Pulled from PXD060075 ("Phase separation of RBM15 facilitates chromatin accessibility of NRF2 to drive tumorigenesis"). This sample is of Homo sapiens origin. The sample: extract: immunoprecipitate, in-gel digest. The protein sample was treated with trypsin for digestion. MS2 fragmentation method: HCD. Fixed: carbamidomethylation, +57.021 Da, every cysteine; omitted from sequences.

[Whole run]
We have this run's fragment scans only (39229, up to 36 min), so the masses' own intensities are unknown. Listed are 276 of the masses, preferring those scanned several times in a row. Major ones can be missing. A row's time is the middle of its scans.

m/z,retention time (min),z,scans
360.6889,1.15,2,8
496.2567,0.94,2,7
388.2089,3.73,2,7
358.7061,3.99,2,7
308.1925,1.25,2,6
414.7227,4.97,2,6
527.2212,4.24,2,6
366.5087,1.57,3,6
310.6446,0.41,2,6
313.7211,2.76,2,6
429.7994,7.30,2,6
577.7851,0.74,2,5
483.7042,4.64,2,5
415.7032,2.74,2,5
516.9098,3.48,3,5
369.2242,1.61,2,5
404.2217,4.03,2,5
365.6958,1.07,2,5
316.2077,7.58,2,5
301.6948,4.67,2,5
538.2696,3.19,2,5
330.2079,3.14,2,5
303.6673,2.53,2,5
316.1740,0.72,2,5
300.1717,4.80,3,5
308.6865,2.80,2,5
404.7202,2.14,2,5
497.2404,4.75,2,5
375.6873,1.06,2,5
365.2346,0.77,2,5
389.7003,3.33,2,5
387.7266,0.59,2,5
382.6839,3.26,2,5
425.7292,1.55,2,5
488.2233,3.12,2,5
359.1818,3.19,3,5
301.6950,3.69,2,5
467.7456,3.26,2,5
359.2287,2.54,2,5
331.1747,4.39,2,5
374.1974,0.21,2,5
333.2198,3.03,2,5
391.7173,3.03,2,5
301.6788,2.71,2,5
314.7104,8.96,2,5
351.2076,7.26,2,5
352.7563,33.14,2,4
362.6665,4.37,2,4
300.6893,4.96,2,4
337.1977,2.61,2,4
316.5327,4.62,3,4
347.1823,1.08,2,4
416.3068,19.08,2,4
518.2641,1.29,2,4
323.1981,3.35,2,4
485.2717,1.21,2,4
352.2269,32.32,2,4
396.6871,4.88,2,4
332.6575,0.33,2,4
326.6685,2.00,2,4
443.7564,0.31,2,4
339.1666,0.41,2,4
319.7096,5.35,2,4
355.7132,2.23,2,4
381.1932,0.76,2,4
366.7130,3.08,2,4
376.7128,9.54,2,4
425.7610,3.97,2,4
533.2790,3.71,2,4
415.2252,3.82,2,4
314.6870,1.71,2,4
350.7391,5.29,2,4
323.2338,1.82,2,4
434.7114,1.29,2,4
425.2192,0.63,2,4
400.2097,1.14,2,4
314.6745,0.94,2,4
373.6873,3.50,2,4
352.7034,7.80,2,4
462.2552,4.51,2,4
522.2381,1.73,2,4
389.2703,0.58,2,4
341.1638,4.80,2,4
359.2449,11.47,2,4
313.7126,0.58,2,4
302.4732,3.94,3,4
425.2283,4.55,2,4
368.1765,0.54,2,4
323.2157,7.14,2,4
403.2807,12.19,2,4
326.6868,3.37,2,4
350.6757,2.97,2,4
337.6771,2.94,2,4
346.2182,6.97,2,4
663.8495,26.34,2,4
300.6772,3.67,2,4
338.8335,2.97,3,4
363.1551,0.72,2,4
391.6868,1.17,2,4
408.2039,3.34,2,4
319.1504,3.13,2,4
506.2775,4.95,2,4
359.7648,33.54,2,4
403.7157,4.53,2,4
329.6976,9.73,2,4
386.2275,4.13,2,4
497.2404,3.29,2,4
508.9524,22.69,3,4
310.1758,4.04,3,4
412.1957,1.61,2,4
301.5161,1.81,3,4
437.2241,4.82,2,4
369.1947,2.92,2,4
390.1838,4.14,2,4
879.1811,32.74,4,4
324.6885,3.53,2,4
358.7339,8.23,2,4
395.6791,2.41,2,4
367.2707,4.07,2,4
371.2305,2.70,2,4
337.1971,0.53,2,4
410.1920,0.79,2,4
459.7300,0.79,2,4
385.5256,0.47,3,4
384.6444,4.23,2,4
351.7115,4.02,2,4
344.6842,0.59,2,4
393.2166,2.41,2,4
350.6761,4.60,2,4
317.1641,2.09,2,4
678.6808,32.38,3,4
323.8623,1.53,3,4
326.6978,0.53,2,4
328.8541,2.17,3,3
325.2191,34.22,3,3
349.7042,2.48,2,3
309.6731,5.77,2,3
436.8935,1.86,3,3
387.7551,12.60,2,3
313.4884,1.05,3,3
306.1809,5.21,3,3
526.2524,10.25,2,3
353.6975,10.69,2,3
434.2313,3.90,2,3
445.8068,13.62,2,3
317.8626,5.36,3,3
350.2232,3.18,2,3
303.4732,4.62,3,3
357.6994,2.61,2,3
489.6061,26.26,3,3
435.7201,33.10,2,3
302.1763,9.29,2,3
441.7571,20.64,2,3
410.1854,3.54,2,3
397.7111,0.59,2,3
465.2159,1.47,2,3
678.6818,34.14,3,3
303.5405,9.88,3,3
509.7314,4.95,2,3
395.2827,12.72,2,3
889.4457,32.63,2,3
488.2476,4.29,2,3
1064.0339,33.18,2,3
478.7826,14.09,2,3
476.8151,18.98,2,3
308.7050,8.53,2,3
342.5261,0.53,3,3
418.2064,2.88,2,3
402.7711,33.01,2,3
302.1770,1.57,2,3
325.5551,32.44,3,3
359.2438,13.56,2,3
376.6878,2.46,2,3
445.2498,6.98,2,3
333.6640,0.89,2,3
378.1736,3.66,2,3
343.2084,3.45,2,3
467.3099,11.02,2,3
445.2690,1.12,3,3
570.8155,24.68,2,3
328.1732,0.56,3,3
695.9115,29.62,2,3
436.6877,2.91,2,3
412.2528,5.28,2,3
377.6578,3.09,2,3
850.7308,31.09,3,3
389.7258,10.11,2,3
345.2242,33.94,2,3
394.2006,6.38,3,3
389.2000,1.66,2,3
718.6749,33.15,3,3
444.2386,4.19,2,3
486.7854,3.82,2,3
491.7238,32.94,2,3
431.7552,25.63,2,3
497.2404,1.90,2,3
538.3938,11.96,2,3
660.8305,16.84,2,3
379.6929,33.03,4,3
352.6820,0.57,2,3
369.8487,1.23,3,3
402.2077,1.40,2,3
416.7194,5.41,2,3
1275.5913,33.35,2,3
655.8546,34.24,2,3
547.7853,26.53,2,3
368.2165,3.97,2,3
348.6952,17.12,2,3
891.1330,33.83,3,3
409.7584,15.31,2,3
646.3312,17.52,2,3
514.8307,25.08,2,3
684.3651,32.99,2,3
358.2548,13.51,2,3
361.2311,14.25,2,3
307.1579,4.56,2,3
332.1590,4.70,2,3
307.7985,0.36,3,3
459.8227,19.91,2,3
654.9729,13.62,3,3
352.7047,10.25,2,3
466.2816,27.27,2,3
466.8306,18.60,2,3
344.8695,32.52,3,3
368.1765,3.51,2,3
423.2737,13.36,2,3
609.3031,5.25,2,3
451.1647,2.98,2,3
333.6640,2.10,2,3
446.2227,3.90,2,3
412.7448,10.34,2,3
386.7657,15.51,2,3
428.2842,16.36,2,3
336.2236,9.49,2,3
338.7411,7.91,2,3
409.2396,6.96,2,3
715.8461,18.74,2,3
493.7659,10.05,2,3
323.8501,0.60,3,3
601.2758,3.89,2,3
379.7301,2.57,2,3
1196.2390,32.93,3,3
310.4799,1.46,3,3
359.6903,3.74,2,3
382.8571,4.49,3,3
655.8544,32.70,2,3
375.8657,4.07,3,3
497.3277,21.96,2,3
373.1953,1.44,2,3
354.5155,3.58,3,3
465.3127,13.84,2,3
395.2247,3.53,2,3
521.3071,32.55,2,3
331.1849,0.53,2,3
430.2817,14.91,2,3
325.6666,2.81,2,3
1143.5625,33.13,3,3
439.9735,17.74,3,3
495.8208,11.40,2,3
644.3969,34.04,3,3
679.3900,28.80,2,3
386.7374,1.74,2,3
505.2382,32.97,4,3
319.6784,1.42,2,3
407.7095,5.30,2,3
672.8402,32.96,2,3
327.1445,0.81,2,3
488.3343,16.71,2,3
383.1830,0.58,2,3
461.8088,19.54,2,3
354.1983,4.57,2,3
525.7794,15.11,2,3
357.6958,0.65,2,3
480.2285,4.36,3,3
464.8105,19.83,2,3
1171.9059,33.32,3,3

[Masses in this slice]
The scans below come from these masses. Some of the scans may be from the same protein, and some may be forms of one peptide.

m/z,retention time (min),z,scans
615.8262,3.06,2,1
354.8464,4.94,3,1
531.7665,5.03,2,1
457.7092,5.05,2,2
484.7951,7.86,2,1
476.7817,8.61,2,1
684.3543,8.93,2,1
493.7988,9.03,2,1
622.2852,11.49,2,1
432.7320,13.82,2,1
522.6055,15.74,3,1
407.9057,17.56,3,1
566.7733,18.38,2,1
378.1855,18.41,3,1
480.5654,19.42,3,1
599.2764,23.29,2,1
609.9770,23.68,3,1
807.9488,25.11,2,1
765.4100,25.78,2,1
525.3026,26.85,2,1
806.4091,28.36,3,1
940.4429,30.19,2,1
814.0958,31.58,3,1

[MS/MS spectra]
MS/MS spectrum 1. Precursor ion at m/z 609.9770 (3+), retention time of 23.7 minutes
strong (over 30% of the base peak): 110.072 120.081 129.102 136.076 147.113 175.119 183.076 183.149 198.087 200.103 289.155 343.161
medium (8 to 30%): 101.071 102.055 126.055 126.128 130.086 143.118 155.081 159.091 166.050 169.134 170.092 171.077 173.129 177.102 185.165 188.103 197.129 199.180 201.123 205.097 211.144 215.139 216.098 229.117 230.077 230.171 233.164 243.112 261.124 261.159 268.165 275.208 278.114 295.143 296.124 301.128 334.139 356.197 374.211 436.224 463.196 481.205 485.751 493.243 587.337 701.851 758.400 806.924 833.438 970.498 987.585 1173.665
Suggested sequence: QSPLGFEVHDEITVTR
Probability correct: 90%
Peak assignments: {"101.07": "a1", "102.06": "imm(E)", "110.07": "imm(H)", "120.08": "imm(F)", "175.12": "y1", "188.10": "a2", "198.09": "b2-H2O", "216.10": "b2", "268.17": "internal PLG", "295.14": "b3-H2O", "296.12": "b3-NH3", "334.14": "internal GFE", "481.21": "internal EVHD", "485.75": "y8(2+)", "701.85": "y12(2+)", "758.40": "y13(2+)", "806.92": "y14(2+)", "833.44": "y7", "970.50": "y8"}

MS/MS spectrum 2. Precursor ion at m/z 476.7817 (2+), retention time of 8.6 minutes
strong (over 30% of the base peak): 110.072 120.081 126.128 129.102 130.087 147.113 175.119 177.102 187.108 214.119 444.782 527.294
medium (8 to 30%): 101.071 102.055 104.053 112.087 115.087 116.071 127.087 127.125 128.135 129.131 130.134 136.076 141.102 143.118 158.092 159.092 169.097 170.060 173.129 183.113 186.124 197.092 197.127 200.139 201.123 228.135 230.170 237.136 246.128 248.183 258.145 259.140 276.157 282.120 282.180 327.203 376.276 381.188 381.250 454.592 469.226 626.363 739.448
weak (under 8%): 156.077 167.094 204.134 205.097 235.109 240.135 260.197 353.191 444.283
Suggested sequence: VNLVSGHVK
Probability correct: 99%
Peak assignments: {"110.07": "imm(H)", "129.10": "y1-H2O", "130.09": "y1-NH3", "147.11": "y1", "186.12": "a2", "197.09": "b2-NH3", "214.12": "b2", "282.12": "internal SGH", "327.20": "b3", "381.19": "internal VSGH", "527.29": "y5", "626.36": "y6", "739.45": "y7"}

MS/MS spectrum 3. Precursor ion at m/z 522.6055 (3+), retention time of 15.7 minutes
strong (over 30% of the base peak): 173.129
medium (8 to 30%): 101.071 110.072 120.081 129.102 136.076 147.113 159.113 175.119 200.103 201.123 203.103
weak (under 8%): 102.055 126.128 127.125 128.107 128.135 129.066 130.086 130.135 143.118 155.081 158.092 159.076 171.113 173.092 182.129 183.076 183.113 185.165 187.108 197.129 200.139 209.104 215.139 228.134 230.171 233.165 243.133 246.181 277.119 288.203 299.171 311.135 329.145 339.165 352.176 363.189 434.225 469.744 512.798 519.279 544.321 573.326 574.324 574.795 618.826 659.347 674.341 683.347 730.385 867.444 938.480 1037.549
Suggested sequence: SLEAQVAHADQQLR
Probability correct: 99%
Peak assignments: {"101.07": "imm(Q)", "102.06": "imm(E)", "110.07": "imm(H)", "143.12": "internal VA-CO", "158.09": "y1-NH3", "171.11": "internal VA", "173.13": "a2", "175.12": "y1", "183.11": "b2-H2O", "200.10": "internal AQ", "200.14": "internal QV-CO", "201.12": "b2", "209.10": "internal AH", "215.14": "internal LE-CO", "228.13": "internal QV", "243.13": "internal LE", "288.20": "y2", "299.17": "internal AQV", "311.14": "internal EAQ-H2O", "329.15": "internal EAQ", "434.23": "y7(2+)", "469.74": "y8(2+)", "519.28": "y9(2+)", "544.32": "y4", "574.80": "y10-NH3(2+)", "618.83": "y11(2+)", "659.35": "y5", "674.34": "y12-H2O(2+)", "683.35": "y12(2+)", "730.39": "y6", "867.44": "y7", "938.48": "y8", "1037.55": "y9"}

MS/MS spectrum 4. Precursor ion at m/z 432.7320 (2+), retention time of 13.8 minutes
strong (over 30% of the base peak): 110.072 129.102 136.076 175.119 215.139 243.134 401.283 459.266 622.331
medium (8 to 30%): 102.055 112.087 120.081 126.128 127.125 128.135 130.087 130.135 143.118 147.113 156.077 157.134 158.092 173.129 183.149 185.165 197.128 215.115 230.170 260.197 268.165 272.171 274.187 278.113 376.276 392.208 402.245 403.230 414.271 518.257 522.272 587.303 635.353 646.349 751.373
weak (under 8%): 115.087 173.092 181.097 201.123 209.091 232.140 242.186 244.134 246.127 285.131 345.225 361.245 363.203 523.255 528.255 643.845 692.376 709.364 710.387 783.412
Suggested sequence: LEYGGLGR
Probability correct: 99%
Peak assignments: {"102.06": "imm(E)", "112.09": "imm(R-NH3)", "136.08": "imm(Y)", "158.09": "y1-NH3", "175.12": "y1", "215.12": "y2-NH3", "215.14": "a2", "232.14": "y2", "243.13": "b2", "278.11": "internal YGG", "345.23": "y3", "402.25": "y4", "459.27": "y5", "622.33": "y6", "751.37": "y7"}

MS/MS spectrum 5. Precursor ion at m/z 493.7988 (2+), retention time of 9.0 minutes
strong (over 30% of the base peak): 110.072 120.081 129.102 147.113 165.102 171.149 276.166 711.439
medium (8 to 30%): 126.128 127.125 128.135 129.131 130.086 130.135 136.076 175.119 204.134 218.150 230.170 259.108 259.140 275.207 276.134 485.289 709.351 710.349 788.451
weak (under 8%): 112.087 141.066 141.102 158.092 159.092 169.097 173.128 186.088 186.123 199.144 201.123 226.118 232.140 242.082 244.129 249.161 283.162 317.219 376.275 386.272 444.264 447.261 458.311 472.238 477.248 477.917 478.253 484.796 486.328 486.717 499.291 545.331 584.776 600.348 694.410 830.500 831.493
Suggested sequence: VVDKVEIGK
Probability correct: 99%
Peak assignments: {"129.10": "y1-H2O", "130.09": "y1-NH3", "147.11": "y1", "171.15": "a2", "186.12": "y2-H2O", "199.14": "b2", "204.13": "y2", "317.22": "y3", "444.26": "y8(2+)", "484.80": "precursor-H2O(2+)", "485.29": "precursor-NH3(2+)", "545.33": "y5", "788.45": "y7"}

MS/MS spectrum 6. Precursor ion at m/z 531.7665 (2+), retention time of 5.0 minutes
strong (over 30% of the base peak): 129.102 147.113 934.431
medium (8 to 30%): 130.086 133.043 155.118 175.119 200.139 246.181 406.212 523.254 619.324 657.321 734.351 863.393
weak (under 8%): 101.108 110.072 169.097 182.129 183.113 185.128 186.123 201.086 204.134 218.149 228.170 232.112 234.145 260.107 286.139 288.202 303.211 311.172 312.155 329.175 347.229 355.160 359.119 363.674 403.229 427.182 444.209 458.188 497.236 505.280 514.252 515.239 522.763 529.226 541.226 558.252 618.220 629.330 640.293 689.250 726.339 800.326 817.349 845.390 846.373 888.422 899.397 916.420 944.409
Suggested sequence: KAEDNVCVK
Probability correct: 99%
Peak assignments: {"101.11": "a1", "129.10": "y1-H2O", "130.09": "y1-NH3", "133.04": "imm(C(cam))", "147.11": "y1", "182.13": "b2-H2O", "183.11": "b2-NH3", "200.14": "b2", "201.09": "internal AE", "228.17": "y2-H2O", "232.11": "internal VC-CO", "246.18": "y2", "260.11": "internal VC", "311.17": "b3-H2O", "312.16": "b3-NH3", "359.12": "internal EDN", "406.21": "y3", "427.18": "b4-NH3", "444.21": "b4", "458.19": "internal EDNV", "505.28": "y4", "522.76": "precursor-H2O(2+)", "523.25": "precursor-NH3(2+)", "541.23": "b5-NH3", "558.25": "b5", "619.32": "y5", "629.33": "a6", "640.29": "b6-NH3", "657.32": "b6", "734.35": "y6", "800.33": "b7-NH3", "817.35": "b7", "845.39": "y7-H2O", "846.37": "y7-NH3", "863.39": "y7", "888.42": "a8", "899.40": "b8-NH3", "916.42": "b8", "934.43": "y8"}

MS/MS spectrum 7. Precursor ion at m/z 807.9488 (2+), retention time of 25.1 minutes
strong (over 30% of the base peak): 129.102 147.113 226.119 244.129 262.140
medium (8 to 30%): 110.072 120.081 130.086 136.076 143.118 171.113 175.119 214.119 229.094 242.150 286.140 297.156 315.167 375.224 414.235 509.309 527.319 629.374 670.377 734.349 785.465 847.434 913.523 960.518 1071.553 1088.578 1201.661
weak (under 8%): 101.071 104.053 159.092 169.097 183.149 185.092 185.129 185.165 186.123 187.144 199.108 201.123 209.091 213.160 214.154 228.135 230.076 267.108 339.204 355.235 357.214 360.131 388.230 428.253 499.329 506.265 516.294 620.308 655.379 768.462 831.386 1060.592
Suggested sequence: VADKIQLINNMLDK
Probability correct: 99%
Peak assignments: {"101.07": "imm(Q)", "104.05": "imm(M)", "129.10": "y1-H2O", "130.09": "y1-NH3", "143.12": "a2", "147.11": "y1", "171.11": "b2", "214.15": "internal IQ-CO", "228.14": "internal IN", "229.09": "internal NN", "242.15": "internal IQ", "244.13": "y2-H2O", "262.14": "y2", "286.14": "b3", "315.17": "internal ADK", "355.24": "internal IQL", "357.21": "y3-H2O", "360.13": "internal NNM", "375.22": "y3", "414.24": "b4", "428.25": "internal ADKI", "506.27": "y4", "509.31": "b5-H2O", "527.32": "b5", "620.31": "y5", "655.38": "b6", "734.35": "y6", "768.46": "b7", "847.43": "y7", "960.52": "y8", "1071.55": "y9-NH3", "1088.58": "y9", "1201.66": "y10"}

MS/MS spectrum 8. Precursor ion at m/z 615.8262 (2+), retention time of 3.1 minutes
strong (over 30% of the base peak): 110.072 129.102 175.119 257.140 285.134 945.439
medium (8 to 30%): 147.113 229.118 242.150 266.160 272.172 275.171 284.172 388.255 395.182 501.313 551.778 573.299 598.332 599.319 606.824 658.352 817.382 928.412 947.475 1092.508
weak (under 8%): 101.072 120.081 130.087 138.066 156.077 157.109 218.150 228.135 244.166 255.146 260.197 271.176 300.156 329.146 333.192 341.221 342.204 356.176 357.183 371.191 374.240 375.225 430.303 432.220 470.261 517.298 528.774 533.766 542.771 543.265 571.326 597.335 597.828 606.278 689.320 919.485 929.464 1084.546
Suggested sequence: RVSSLDTSTHK
Probability correct: 90%
Peak assignments: {"110.07": "imm(H)", "129.10": "y1-H2O", "130.09": "y1-NH3", "147.11": "y1", "266.16": "y2-H2O", "284.17": "y2", "528.77": "y10-H2O(2+)", "533.77": "b10-H2O(2+)", "542.77": "b10(2+)", "573.30": "y5", "606.82": "precursor-H2O(2+)", "658.35": "b6", "919.49": "a9", "929.46": "b9-H2O", "947.48": "b9", "1084.55": "b10"}

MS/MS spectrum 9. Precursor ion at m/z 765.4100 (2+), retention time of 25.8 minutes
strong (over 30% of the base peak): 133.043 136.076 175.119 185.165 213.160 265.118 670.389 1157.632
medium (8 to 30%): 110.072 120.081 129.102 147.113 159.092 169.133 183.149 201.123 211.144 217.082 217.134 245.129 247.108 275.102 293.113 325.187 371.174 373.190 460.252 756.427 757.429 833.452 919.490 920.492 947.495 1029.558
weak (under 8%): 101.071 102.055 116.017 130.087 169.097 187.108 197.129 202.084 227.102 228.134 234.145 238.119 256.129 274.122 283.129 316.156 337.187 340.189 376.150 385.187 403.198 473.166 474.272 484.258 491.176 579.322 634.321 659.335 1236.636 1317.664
Suggested sequence: VLCPINYPLSPTR
Probability correct: 99%
Peak assignments: {"133.04": "imm(C(cam))", "136.08": "imm(Y)", "175.12": "y1", "185.17": "a2", "213.16": "b2", "325.19": "internal PIN", "371.17": "internal LCP", "373.19": "b3", "460.25": "y4", "484.26": "internal LCPI", "579.32": "y10(2+)", "659.34": "y11(2+)", "670.39": "y6", "833.45": "y7", "947.50": "y8", "1157.63": "y10", "1236.64": "b11-H2O", "1317.66": "y11"}

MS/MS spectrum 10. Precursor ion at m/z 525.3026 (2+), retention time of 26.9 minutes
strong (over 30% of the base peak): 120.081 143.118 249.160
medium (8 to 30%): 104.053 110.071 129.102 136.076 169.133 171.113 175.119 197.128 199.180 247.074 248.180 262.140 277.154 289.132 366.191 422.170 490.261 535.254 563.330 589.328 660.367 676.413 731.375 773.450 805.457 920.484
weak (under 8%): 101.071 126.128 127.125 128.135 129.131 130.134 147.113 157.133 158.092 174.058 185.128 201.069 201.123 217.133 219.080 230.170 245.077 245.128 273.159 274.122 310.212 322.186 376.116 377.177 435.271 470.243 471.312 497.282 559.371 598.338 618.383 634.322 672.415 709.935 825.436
Suggested sequence: LYLAVLSDR
Probability correct: 99%
Peak assignments: {"136.08": "imm(Y)", "158.09": "y1-NH3", "175.12": "y1", "249.16": "a2", "277.15": "b2", "377.18": "y3", "490.26": "y4", "589.33": "y5", "660.37": "y6", "773.45": "y7"}
Another precursor seems to contribute: MDELQLFR [z=2] - b2 247.07, y2 322.19, b3 376.12, y3 435.27, y4 563.33, y5 676.41, y6 805.46, y7 920.48

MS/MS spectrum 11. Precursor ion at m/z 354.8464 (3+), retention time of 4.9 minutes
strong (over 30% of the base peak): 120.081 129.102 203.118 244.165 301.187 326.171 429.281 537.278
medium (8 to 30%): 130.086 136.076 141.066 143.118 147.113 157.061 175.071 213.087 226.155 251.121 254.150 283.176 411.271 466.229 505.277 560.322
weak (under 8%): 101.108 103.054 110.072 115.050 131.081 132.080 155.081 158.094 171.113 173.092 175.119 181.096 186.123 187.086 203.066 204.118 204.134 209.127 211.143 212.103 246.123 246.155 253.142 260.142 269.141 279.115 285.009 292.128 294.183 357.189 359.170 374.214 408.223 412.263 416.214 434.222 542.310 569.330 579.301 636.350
Suggested sequence: KAEDNVCVK
Probability correct: 40%
Runners-up: GGGDRGGFGPGK at M+1 [5%]
The evidence is split between these peptides.
Peak assignments for the first candidate: {"101.11": "a1", "129.10": "y1-H2O", "130.09": "y1-NH3", "147.11": "y1", "253.14": "y4(2+)", "301.19": "a3", "359.17": "y6-NH3(2+)", "505.28": "y4"}

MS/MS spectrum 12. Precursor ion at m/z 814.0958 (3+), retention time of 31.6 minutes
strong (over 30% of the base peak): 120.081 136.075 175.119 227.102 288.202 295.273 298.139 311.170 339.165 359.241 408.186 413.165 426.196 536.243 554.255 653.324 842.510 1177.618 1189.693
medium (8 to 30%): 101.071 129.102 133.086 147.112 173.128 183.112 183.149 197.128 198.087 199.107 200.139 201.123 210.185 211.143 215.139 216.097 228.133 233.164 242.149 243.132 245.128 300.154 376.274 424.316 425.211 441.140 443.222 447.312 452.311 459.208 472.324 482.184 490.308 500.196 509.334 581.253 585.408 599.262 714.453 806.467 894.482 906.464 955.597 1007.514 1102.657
Suggested sequence: (pyro)-QNLSQVPEADSVSFLQELLALR
Probability correct: 99%
Peak assignments: {"101.07": "imm(Q)", "120.08": "imm(F)", "173.13": "internal LS-CO", "175.12": "y1", "183.11": "internal LS-H2O", "197.13": "internal VP", "198.09": "a2", "199.11": "internal PE-CO", "200.14": "internal NL-CO", "201.12": "internal LS", "215.14": "internal EL-CO", "216.10": "internal SQ", "227.10": "internal PE", "228.13": "internal NL", "242.15": "internal LQ", "243.13": "internal EL", "288.20": "y2", "298.14": "internal PEA", "311.17": "a3", "339.17": "b3", "359.24": "y3", "408.19": "b4-H2O", "413.17": "internal PEAD", "426.20": "b4", "443.22": "internal NLSQ", "472.32": "y4", "500.20": "internal PEADS", "536.24": "b5-H2O", "554.26": "b5", "585.41": "y5", "599.26": "internal PEADSV", "653.32": "b6", "714.45": "y6", "842.51": "y7", "894.48": "y16(2+)", "955.60": "y8", "1102.66": "y9", "1189.69": "y10"}

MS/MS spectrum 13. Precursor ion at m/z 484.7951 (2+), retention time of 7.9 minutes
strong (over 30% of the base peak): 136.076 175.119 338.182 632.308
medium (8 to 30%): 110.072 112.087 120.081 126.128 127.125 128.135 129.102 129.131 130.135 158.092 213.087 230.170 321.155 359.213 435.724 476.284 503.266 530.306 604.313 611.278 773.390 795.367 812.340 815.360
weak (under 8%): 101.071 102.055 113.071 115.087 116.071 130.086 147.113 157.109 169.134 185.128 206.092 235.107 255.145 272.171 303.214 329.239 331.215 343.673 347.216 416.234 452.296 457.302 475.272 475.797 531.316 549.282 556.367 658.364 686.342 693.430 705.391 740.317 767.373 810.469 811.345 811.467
Suggested sequence: unknown

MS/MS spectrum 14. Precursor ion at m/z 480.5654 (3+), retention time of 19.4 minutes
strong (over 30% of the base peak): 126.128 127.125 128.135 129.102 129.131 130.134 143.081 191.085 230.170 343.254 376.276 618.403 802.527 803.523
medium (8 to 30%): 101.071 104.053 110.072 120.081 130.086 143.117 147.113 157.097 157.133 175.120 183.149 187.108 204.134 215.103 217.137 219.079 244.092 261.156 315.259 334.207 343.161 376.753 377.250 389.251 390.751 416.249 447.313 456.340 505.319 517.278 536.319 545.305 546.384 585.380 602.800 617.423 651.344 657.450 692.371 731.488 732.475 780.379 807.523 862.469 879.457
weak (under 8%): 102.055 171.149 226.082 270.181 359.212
Suggested sequence: SMQDVVEDFKNK
Probability correct: 90%
Peak assignments: {"101.07": "imm(Q)", "102.06": "imm(E)", "104.05": "imm(M)", "120.08": "imm(F)", "129.10": "y1-H2O", "130.09": "y1-NH3", "147.11": "y1", "191.09": "a2", "219.08": "b2", "261.16": "y2", "389.25": "y3", "536.32": "y4", "602.80": "y10-NH3(2+)", "651.34": "y5", "879.46": "y7"}

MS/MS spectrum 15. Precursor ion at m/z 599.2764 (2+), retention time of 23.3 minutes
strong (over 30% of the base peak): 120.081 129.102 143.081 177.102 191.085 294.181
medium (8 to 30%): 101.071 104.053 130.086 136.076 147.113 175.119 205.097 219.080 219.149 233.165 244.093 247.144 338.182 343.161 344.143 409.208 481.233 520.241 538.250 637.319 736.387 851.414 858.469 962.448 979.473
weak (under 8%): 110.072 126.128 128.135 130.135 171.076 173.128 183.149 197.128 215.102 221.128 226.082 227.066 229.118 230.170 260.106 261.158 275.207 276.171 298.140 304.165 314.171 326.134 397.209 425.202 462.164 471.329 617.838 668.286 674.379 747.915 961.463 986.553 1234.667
Compared with scan 14, the neutral mass is about 242.14 Da lighter. The peaks in common include scan 14's b2 and y1. Shifted by that mass: scan 14's y4 to 294.18 (y2 here), y5 to 409.21 (y3 here), y7 to 637.32 (y5 here).
Suggested sequence: SMQDVVEDFK
Probability correct: 99%
Peak assignments: {"101.07": "imm(Q)", "104.05": "imm(M)", "120.08": "imm(F)", "129.10": "y1-H2O", "130.09": "y1-NH3", "147.11": "y1", "191.09": "a2", "215.10": "internal DV", "219.08": "b2", "229.12": "internal VE", "244.09": "internal QD", "260.11": "internal MQ", "276.17": "y2-H2O", "294.18": "y2", "314.17": "internal DVV", "326.13": "internal VED-H2O", "343.16": "internal QDV", "344.14": "internal VED", "409.21": "y3", "462.16": "b4", "481.23": "y8-H2O(2+)", "520.24": "y4-H2O", "538.25": "y4", "637.32": "y5", "736.39": "y6", "851.41": "y7", "961.46": "y8-H2O", "962.45": "y8-NH3", "979.47": "y8"}

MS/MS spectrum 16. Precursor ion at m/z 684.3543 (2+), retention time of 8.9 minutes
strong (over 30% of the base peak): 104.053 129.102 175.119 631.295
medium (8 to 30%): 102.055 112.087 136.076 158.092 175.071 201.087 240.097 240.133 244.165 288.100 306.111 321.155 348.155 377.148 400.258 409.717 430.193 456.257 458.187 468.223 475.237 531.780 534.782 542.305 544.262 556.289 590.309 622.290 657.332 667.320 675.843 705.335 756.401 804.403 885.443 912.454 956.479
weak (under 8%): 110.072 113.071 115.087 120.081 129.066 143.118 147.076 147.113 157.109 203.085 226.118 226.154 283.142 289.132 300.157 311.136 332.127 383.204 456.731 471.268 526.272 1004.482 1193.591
Suggested sequence: VAERPQHMLMR
Probability correct: 99%
Peak assignments: {"102.06": "imm(E)", "104.05": "imm(M)", "110.07": "imm(H)", "112.09": "imm(R-NH3)", "143.12": "a2", "157.11": "y1-H2O", "158.09": "y1-NH3", "175.12": "y1", "289.13": "y2-NH3", "300.16": "b3", "383.20": "internal ERP", "409.72": "b7(2+)", "456.26": "b4", "456.73": "y7(2+)", "475.24": "b8(2+)", "526.27": "y8-NH3(2+)", "531.78": "b9(2+)", "534.78": "y8(2+)", "675.84": "precursor-NH3(2+)", "912.45": "y7", "1193.59": "b10"}

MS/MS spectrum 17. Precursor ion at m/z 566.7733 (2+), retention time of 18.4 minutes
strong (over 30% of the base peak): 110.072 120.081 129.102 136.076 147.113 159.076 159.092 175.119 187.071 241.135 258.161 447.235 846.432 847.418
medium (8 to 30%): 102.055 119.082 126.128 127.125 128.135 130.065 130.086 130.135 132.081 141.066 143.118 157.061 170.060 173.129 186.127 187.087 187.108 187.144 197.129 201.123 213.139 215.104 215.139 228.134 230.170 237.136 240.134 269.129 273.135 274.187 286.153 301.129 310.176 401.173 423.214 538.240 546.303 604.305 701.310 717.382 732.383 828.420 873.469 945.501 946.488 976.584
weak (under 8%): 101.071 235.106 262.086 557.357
Suggested sequence: DAVDWVHYK
Probability correct: 99%
Peak assignments: {"110.07": "imm(H)", "129.10": "y1-H2O", "130.09": "y1-NH3", "136.08": "imm(Y)", "147.11": "y1", "159.08": "a2", "159.09": "imm(W)", "187.07": "b2", "187.11": "internal VD-CO", "215.10": "internal VD", "237.14": "internal VH", "258.16": "internal WV-CO", "273.14": "internal HY-CO", "286.15": "internal WV", "301.13": "internal HY", "310.18": "y2", "423.21": "internal WVH", "447.24": "y3", "538.24": "internal DWVH", "546.30": "y4", "732.38": "y5", "847.42": "y6"}

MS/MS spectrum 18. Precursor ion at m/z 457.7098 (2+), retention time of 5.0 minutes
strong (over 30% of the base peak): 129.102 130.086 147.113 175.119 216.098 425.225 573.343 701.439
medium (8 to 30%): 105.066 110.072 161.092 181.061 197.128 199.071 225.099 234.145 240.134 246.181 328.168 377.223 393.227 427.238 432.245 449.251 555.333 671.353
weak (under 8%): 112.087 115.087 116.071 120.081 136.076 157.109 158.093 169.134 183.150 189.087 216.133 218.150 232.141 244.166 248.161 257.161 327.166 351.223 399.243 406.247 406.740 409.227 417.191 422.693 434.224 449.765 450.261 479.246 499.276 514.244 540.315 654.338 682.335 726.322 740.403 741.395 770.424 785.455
Suggested sequence: TSYETADK
Probability correct: 90%
Peak assignments: {"129.10": "y1-H2O", "130.09": "y1-NH3", "136.08": "imm(Y)", "147.11": "y1", "161.09": "a2", "189.09": "b2", "417.19": "y4-NH3", "434.22": "y4", "726.32": "y6"}

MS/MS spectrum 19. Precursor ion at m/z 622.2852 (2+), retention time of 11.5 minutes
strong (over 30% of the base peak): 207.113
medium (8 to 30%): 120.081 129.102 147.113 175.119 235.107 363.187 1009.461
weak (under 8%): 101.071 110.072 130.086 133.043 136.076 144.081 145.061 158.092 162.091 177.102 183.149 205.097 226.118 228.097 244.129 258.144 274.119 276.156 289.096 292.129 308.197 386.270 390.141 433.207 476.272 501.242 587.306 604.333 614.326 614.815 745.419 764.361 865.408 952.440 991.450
Suggested sequence: SFGSTCQLSEK
Probability correct: 99%
Peak assignments: {"101.07": "imm(Q)", "120.08": "imm(F)", "129.10": "y1-H2O", "130.09": "y1-NH3", "133.04": "imm(C(cam))", "145.06": "internal GS", "147.11": "y1", "177.10": "internal FG-CO", "205.10": "internal FG", "207.11": "a2", "235.11": "b2", "258.14": "y2-H2O", "274.12": "b3-H2O", "276.16": "y2", "289.10": "internal CQ", "292.13": "b3", "363.19": "y3", "390.14": "internal TCQ", "433.21": "y7(2+)", "476.27": "y4", "587.31": "y5-NH3", "604.33": "y5", "764.36": "y6", "865.41": "y7", "952.44": "y8", "991.45": "y9-H2O", "1009.46": "y9"}

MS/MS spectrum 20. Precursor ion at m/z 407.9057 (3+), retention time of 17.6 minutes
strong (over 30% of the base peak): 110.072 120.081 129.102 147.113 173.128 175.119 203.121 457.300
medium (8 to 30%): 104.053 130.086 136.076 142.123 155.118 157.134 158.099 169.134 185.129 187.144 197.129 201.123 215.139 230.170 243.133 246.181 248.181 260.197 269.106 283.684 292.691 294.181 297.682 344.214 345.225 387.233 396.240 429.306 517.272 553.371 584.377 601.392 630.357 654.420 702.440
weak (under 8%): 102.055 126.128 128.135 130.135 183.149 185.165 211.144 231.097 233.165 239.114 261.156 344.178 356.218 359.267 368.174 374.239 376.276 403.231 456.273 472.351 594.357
Suggested sequence: SLVMHTPPVLK
Probability correct: 99%
Peak assignments: {"104.05": "imm(M)", "110.07": "imm(H)", "129.10": "y1-H2O", "130.09": "y1-NH3", "147.11": "y1", "173.13": "a2", "201.12": "b2", "260.20": "y2", "294.18": "internal PPV", "359.27": "y3", "368.17": "internal VMH", "387.23": "y7-H2O(2+)", "396.24": "y7(2+)", "553.37": "y5", "654.42": "y6"}

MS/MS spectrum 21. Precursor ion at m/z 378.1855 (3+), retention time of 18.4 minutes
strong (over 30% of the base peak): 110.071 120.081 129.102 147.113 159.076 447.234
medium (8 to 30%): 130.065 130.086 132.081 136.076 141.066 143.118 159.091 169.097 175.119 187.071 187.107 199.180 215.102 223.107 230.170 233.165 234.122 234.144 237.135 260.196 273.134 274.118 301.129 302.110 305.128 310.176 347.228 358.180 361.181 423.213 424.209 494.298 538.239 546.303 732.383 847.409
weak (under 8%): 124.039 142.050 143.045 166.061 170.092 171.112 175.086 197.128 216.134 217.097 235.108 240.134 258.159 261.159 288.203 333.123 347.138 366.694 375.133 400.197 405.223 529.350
The same neutral mass as scan 17, in a different charge state and at about the same time. Shared peaks include that scan's b2, y1, y2, y3, y4, y5 and y6.
Suggested sequence: DAVDWVHYK
Probability correct: 99%
Peak assignments: {"110.07": "imm(H)", "129.10": "y1-H2O", "130.09": "y1-NH3", "136.08": "imm(Y)", "147.11": "y1", "159.08": "a2", "159.09": "imm(W)", "187.07": "b2", "310.18": "y2", "358.18": "y5-NH3(2+)", "366.69": "y5(2+)", "400.20": "internal VHY", "423.21": "internal WVH", "424.21": "y6(2+)", "447.23": "y3", "538.24": "internal DWVH", "546.30": "y4", "732.38": "y5", "847.41": "y6"}

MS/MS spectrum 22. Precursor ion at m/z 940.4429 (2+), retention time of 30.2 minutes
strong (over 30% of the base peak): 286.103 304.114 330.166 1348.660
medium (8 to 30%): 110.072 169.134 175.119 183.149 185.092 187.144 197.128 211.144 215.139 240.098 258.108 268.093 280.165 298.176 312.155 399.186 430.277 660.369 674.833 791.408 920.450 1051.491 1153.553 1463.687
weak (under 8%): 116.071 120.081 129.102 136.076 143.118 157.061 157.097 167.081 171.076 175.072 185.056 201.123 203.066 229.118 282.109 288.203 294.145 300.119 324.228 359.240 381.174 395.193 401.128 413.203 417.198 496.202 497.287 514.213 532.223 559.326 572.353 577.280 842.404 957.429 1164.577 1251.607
Suggested sequence: DSTLDPSLMEMTEAALR
Probability correct: 99%
Peak assignments: {"157.10": "internal PS-CO", "167.08": "internal PS-H2O", "175.07": "a2", "175.12": "y1", "185.06": "b2-H2O", "185.09": "internal PS", "187.14": "internal TL-CO", "197.13": "internal TL-H2O", "201.12": "internal SL", "203.07": "b2", "215.14": "internal TL", "229.12": "internal LD", "280.17": "internal PSL-H2O", "282.11": "internal DPS-H2O", "286.10": "b3-H2O", "288.20": "y2", "298.18": "internal PSL", "300.12": "internal DPS", "304.11": "b3", "312.16": "internal TLD-H2O", "330.17": "internal TLD", "359.24": "y3", "399.19": "b4-H2O", "413.20": "internal LDPS", "417.20": "b4", "430.28": "y4", "514.21": "b5-H2O", "532.22": "b5", "559.33": "y5", "660.37": "y6", "674.83": "y12(2+)", "791.41": "y7", "920.45": "y8", "1051.49": "y9", "1164.58": "y10", "1251.61": "y11", "1348.66": "y12", "1463.69": "y13"}

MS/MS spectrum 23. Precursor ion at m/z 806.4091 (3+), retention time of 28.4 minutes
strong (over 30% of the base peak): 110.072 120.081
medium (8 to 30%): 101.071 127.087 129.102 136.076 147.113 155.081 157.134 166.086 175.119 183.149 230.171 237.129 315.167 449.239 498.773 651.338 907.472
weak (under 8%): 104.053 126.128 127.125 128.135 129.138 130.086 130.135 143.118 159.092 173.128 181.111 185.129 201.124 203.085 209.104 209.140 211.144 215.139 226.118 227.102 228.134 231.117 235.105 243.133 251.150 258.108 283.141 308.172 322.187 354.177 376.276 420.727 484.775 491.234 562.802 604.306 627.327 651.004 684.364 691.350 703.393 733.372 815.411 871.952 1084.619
Suggested sequence: GPQAHLVHGVQEQTFIAHVMAF
Probability correct: 99%
Peak assignments: {"101.07": "imm(Q)", "104.05": "imm(M)", "110.07": "imm(H)", "120.08": "imm(F)", "127.09": "a2", "155.08": "b2", "157.13": "internal IA-CO", "166.09": "y1", "181.11": "internal AH-CO", "185.13": "internal IA", "203.09": "internal MA", "209.10": "internal AH", "226.12": "internal PQ", "228.13": "internal VQ", "231.12": "internal VM", "251.15": "internal HL", "258.11": "internal QE", "283.14": "b3", "308.17": "internal AHV", "322.19": "internal AHL", "354.18": "b4", "420.73": "b8(2+)", "449.24": "b9(2+)", "491.23": "b5", "498.77": "b10(2+)", "562.80": "b11(2+)", "627.33": "b12(2+)", "691.35": "b13(2+)", "703.39": "b7", "815.41": "b15(2+)", "871.95": "b16(2+)", "907.47": "b17(2+)"}

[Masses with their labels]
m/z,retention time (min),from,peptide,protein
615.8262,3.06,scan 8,RVSSLDTSTHK,DDX50
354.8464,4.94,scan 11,KAEDNVCVK (only a guess),"MKI67, if the peptide is right"
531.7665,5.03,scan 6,KAEDNVCVK,MKI67
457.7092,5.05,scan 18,TSYETADK,CAPN7
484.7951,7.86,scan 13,unknown,-
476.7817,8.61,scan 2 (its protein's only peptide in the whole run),VNLVSGHVK,DCAF7 (rests on one peptide)
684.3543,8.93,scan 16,VAERPQHMLMR,RRM1
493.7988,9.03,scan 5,VVDKVEIGK,NUP210
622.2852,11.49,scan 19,SFGSTCQLSEK,TOP2A
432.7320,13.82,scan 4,LEYGGLGR,CMBL
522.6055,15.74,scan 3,SLEAQVAHADQQLR,NUMA1
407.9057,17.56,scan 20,SLVMHTPPVLK,MKI67
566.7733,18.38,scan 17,DAVDWVHYK,NT5C2
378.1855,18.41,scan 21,DAVDWVHYK,NT5C2
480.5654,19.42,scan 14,SMQDVVEDFKNK,KRT7 (or a close relative)
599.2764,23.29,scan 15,SMQDVVEDFK,KRT7 (or a close relative)
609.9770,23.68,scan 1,QSPLGFEVHDEITVTR,SMC2
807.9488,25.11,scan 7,VADKIQLINNMLDK,PGK1
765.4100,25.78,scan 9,VLCPINYPLSPTR,TRIM47
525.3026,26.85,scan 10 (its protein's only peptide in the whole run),LYLAVLSDR,FBXL18 (rests on one peptide)
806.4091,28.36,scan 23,GPQAHLVHGVQEQTFIAHVMAF,ALPP (or a close relative)
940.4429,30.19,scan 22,DSTLDPSLMEMTEAALR,ALPP
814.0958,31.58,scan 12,(pyro)-QNLSQVPEADSVSFLQELLALR,TRIM47

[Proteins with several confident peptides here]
- Scans 6 and 20: 2 peptides of Proliferation marker protein Ki-67 (MKI67, P46013). These scans cover residues 538-548 and 3235-3243 of its 3256 residues. Scan 11 may belong here too.
- Scans 9 and 12: 2 peptides of E3 ubiquitin-protein ligase TRIM47 (TRIM47, Q96LD4). These scans cover residues 319-340 and 452-464 of its 638 residues.
- Scans 14 and 15: 2 peptides of Keratin, type II cytoskeletal 7 (KRT7, P08729). These scans cover residues 168-179 of its 469 residues.
- Scans 22 and 23: 2 peptides of Alkaline phosphatase, placental type (ALPP, P05187). These scans cover residues 303-319 and 465-486 of its 535 residues. 1 of the peptides could also come from a close relative.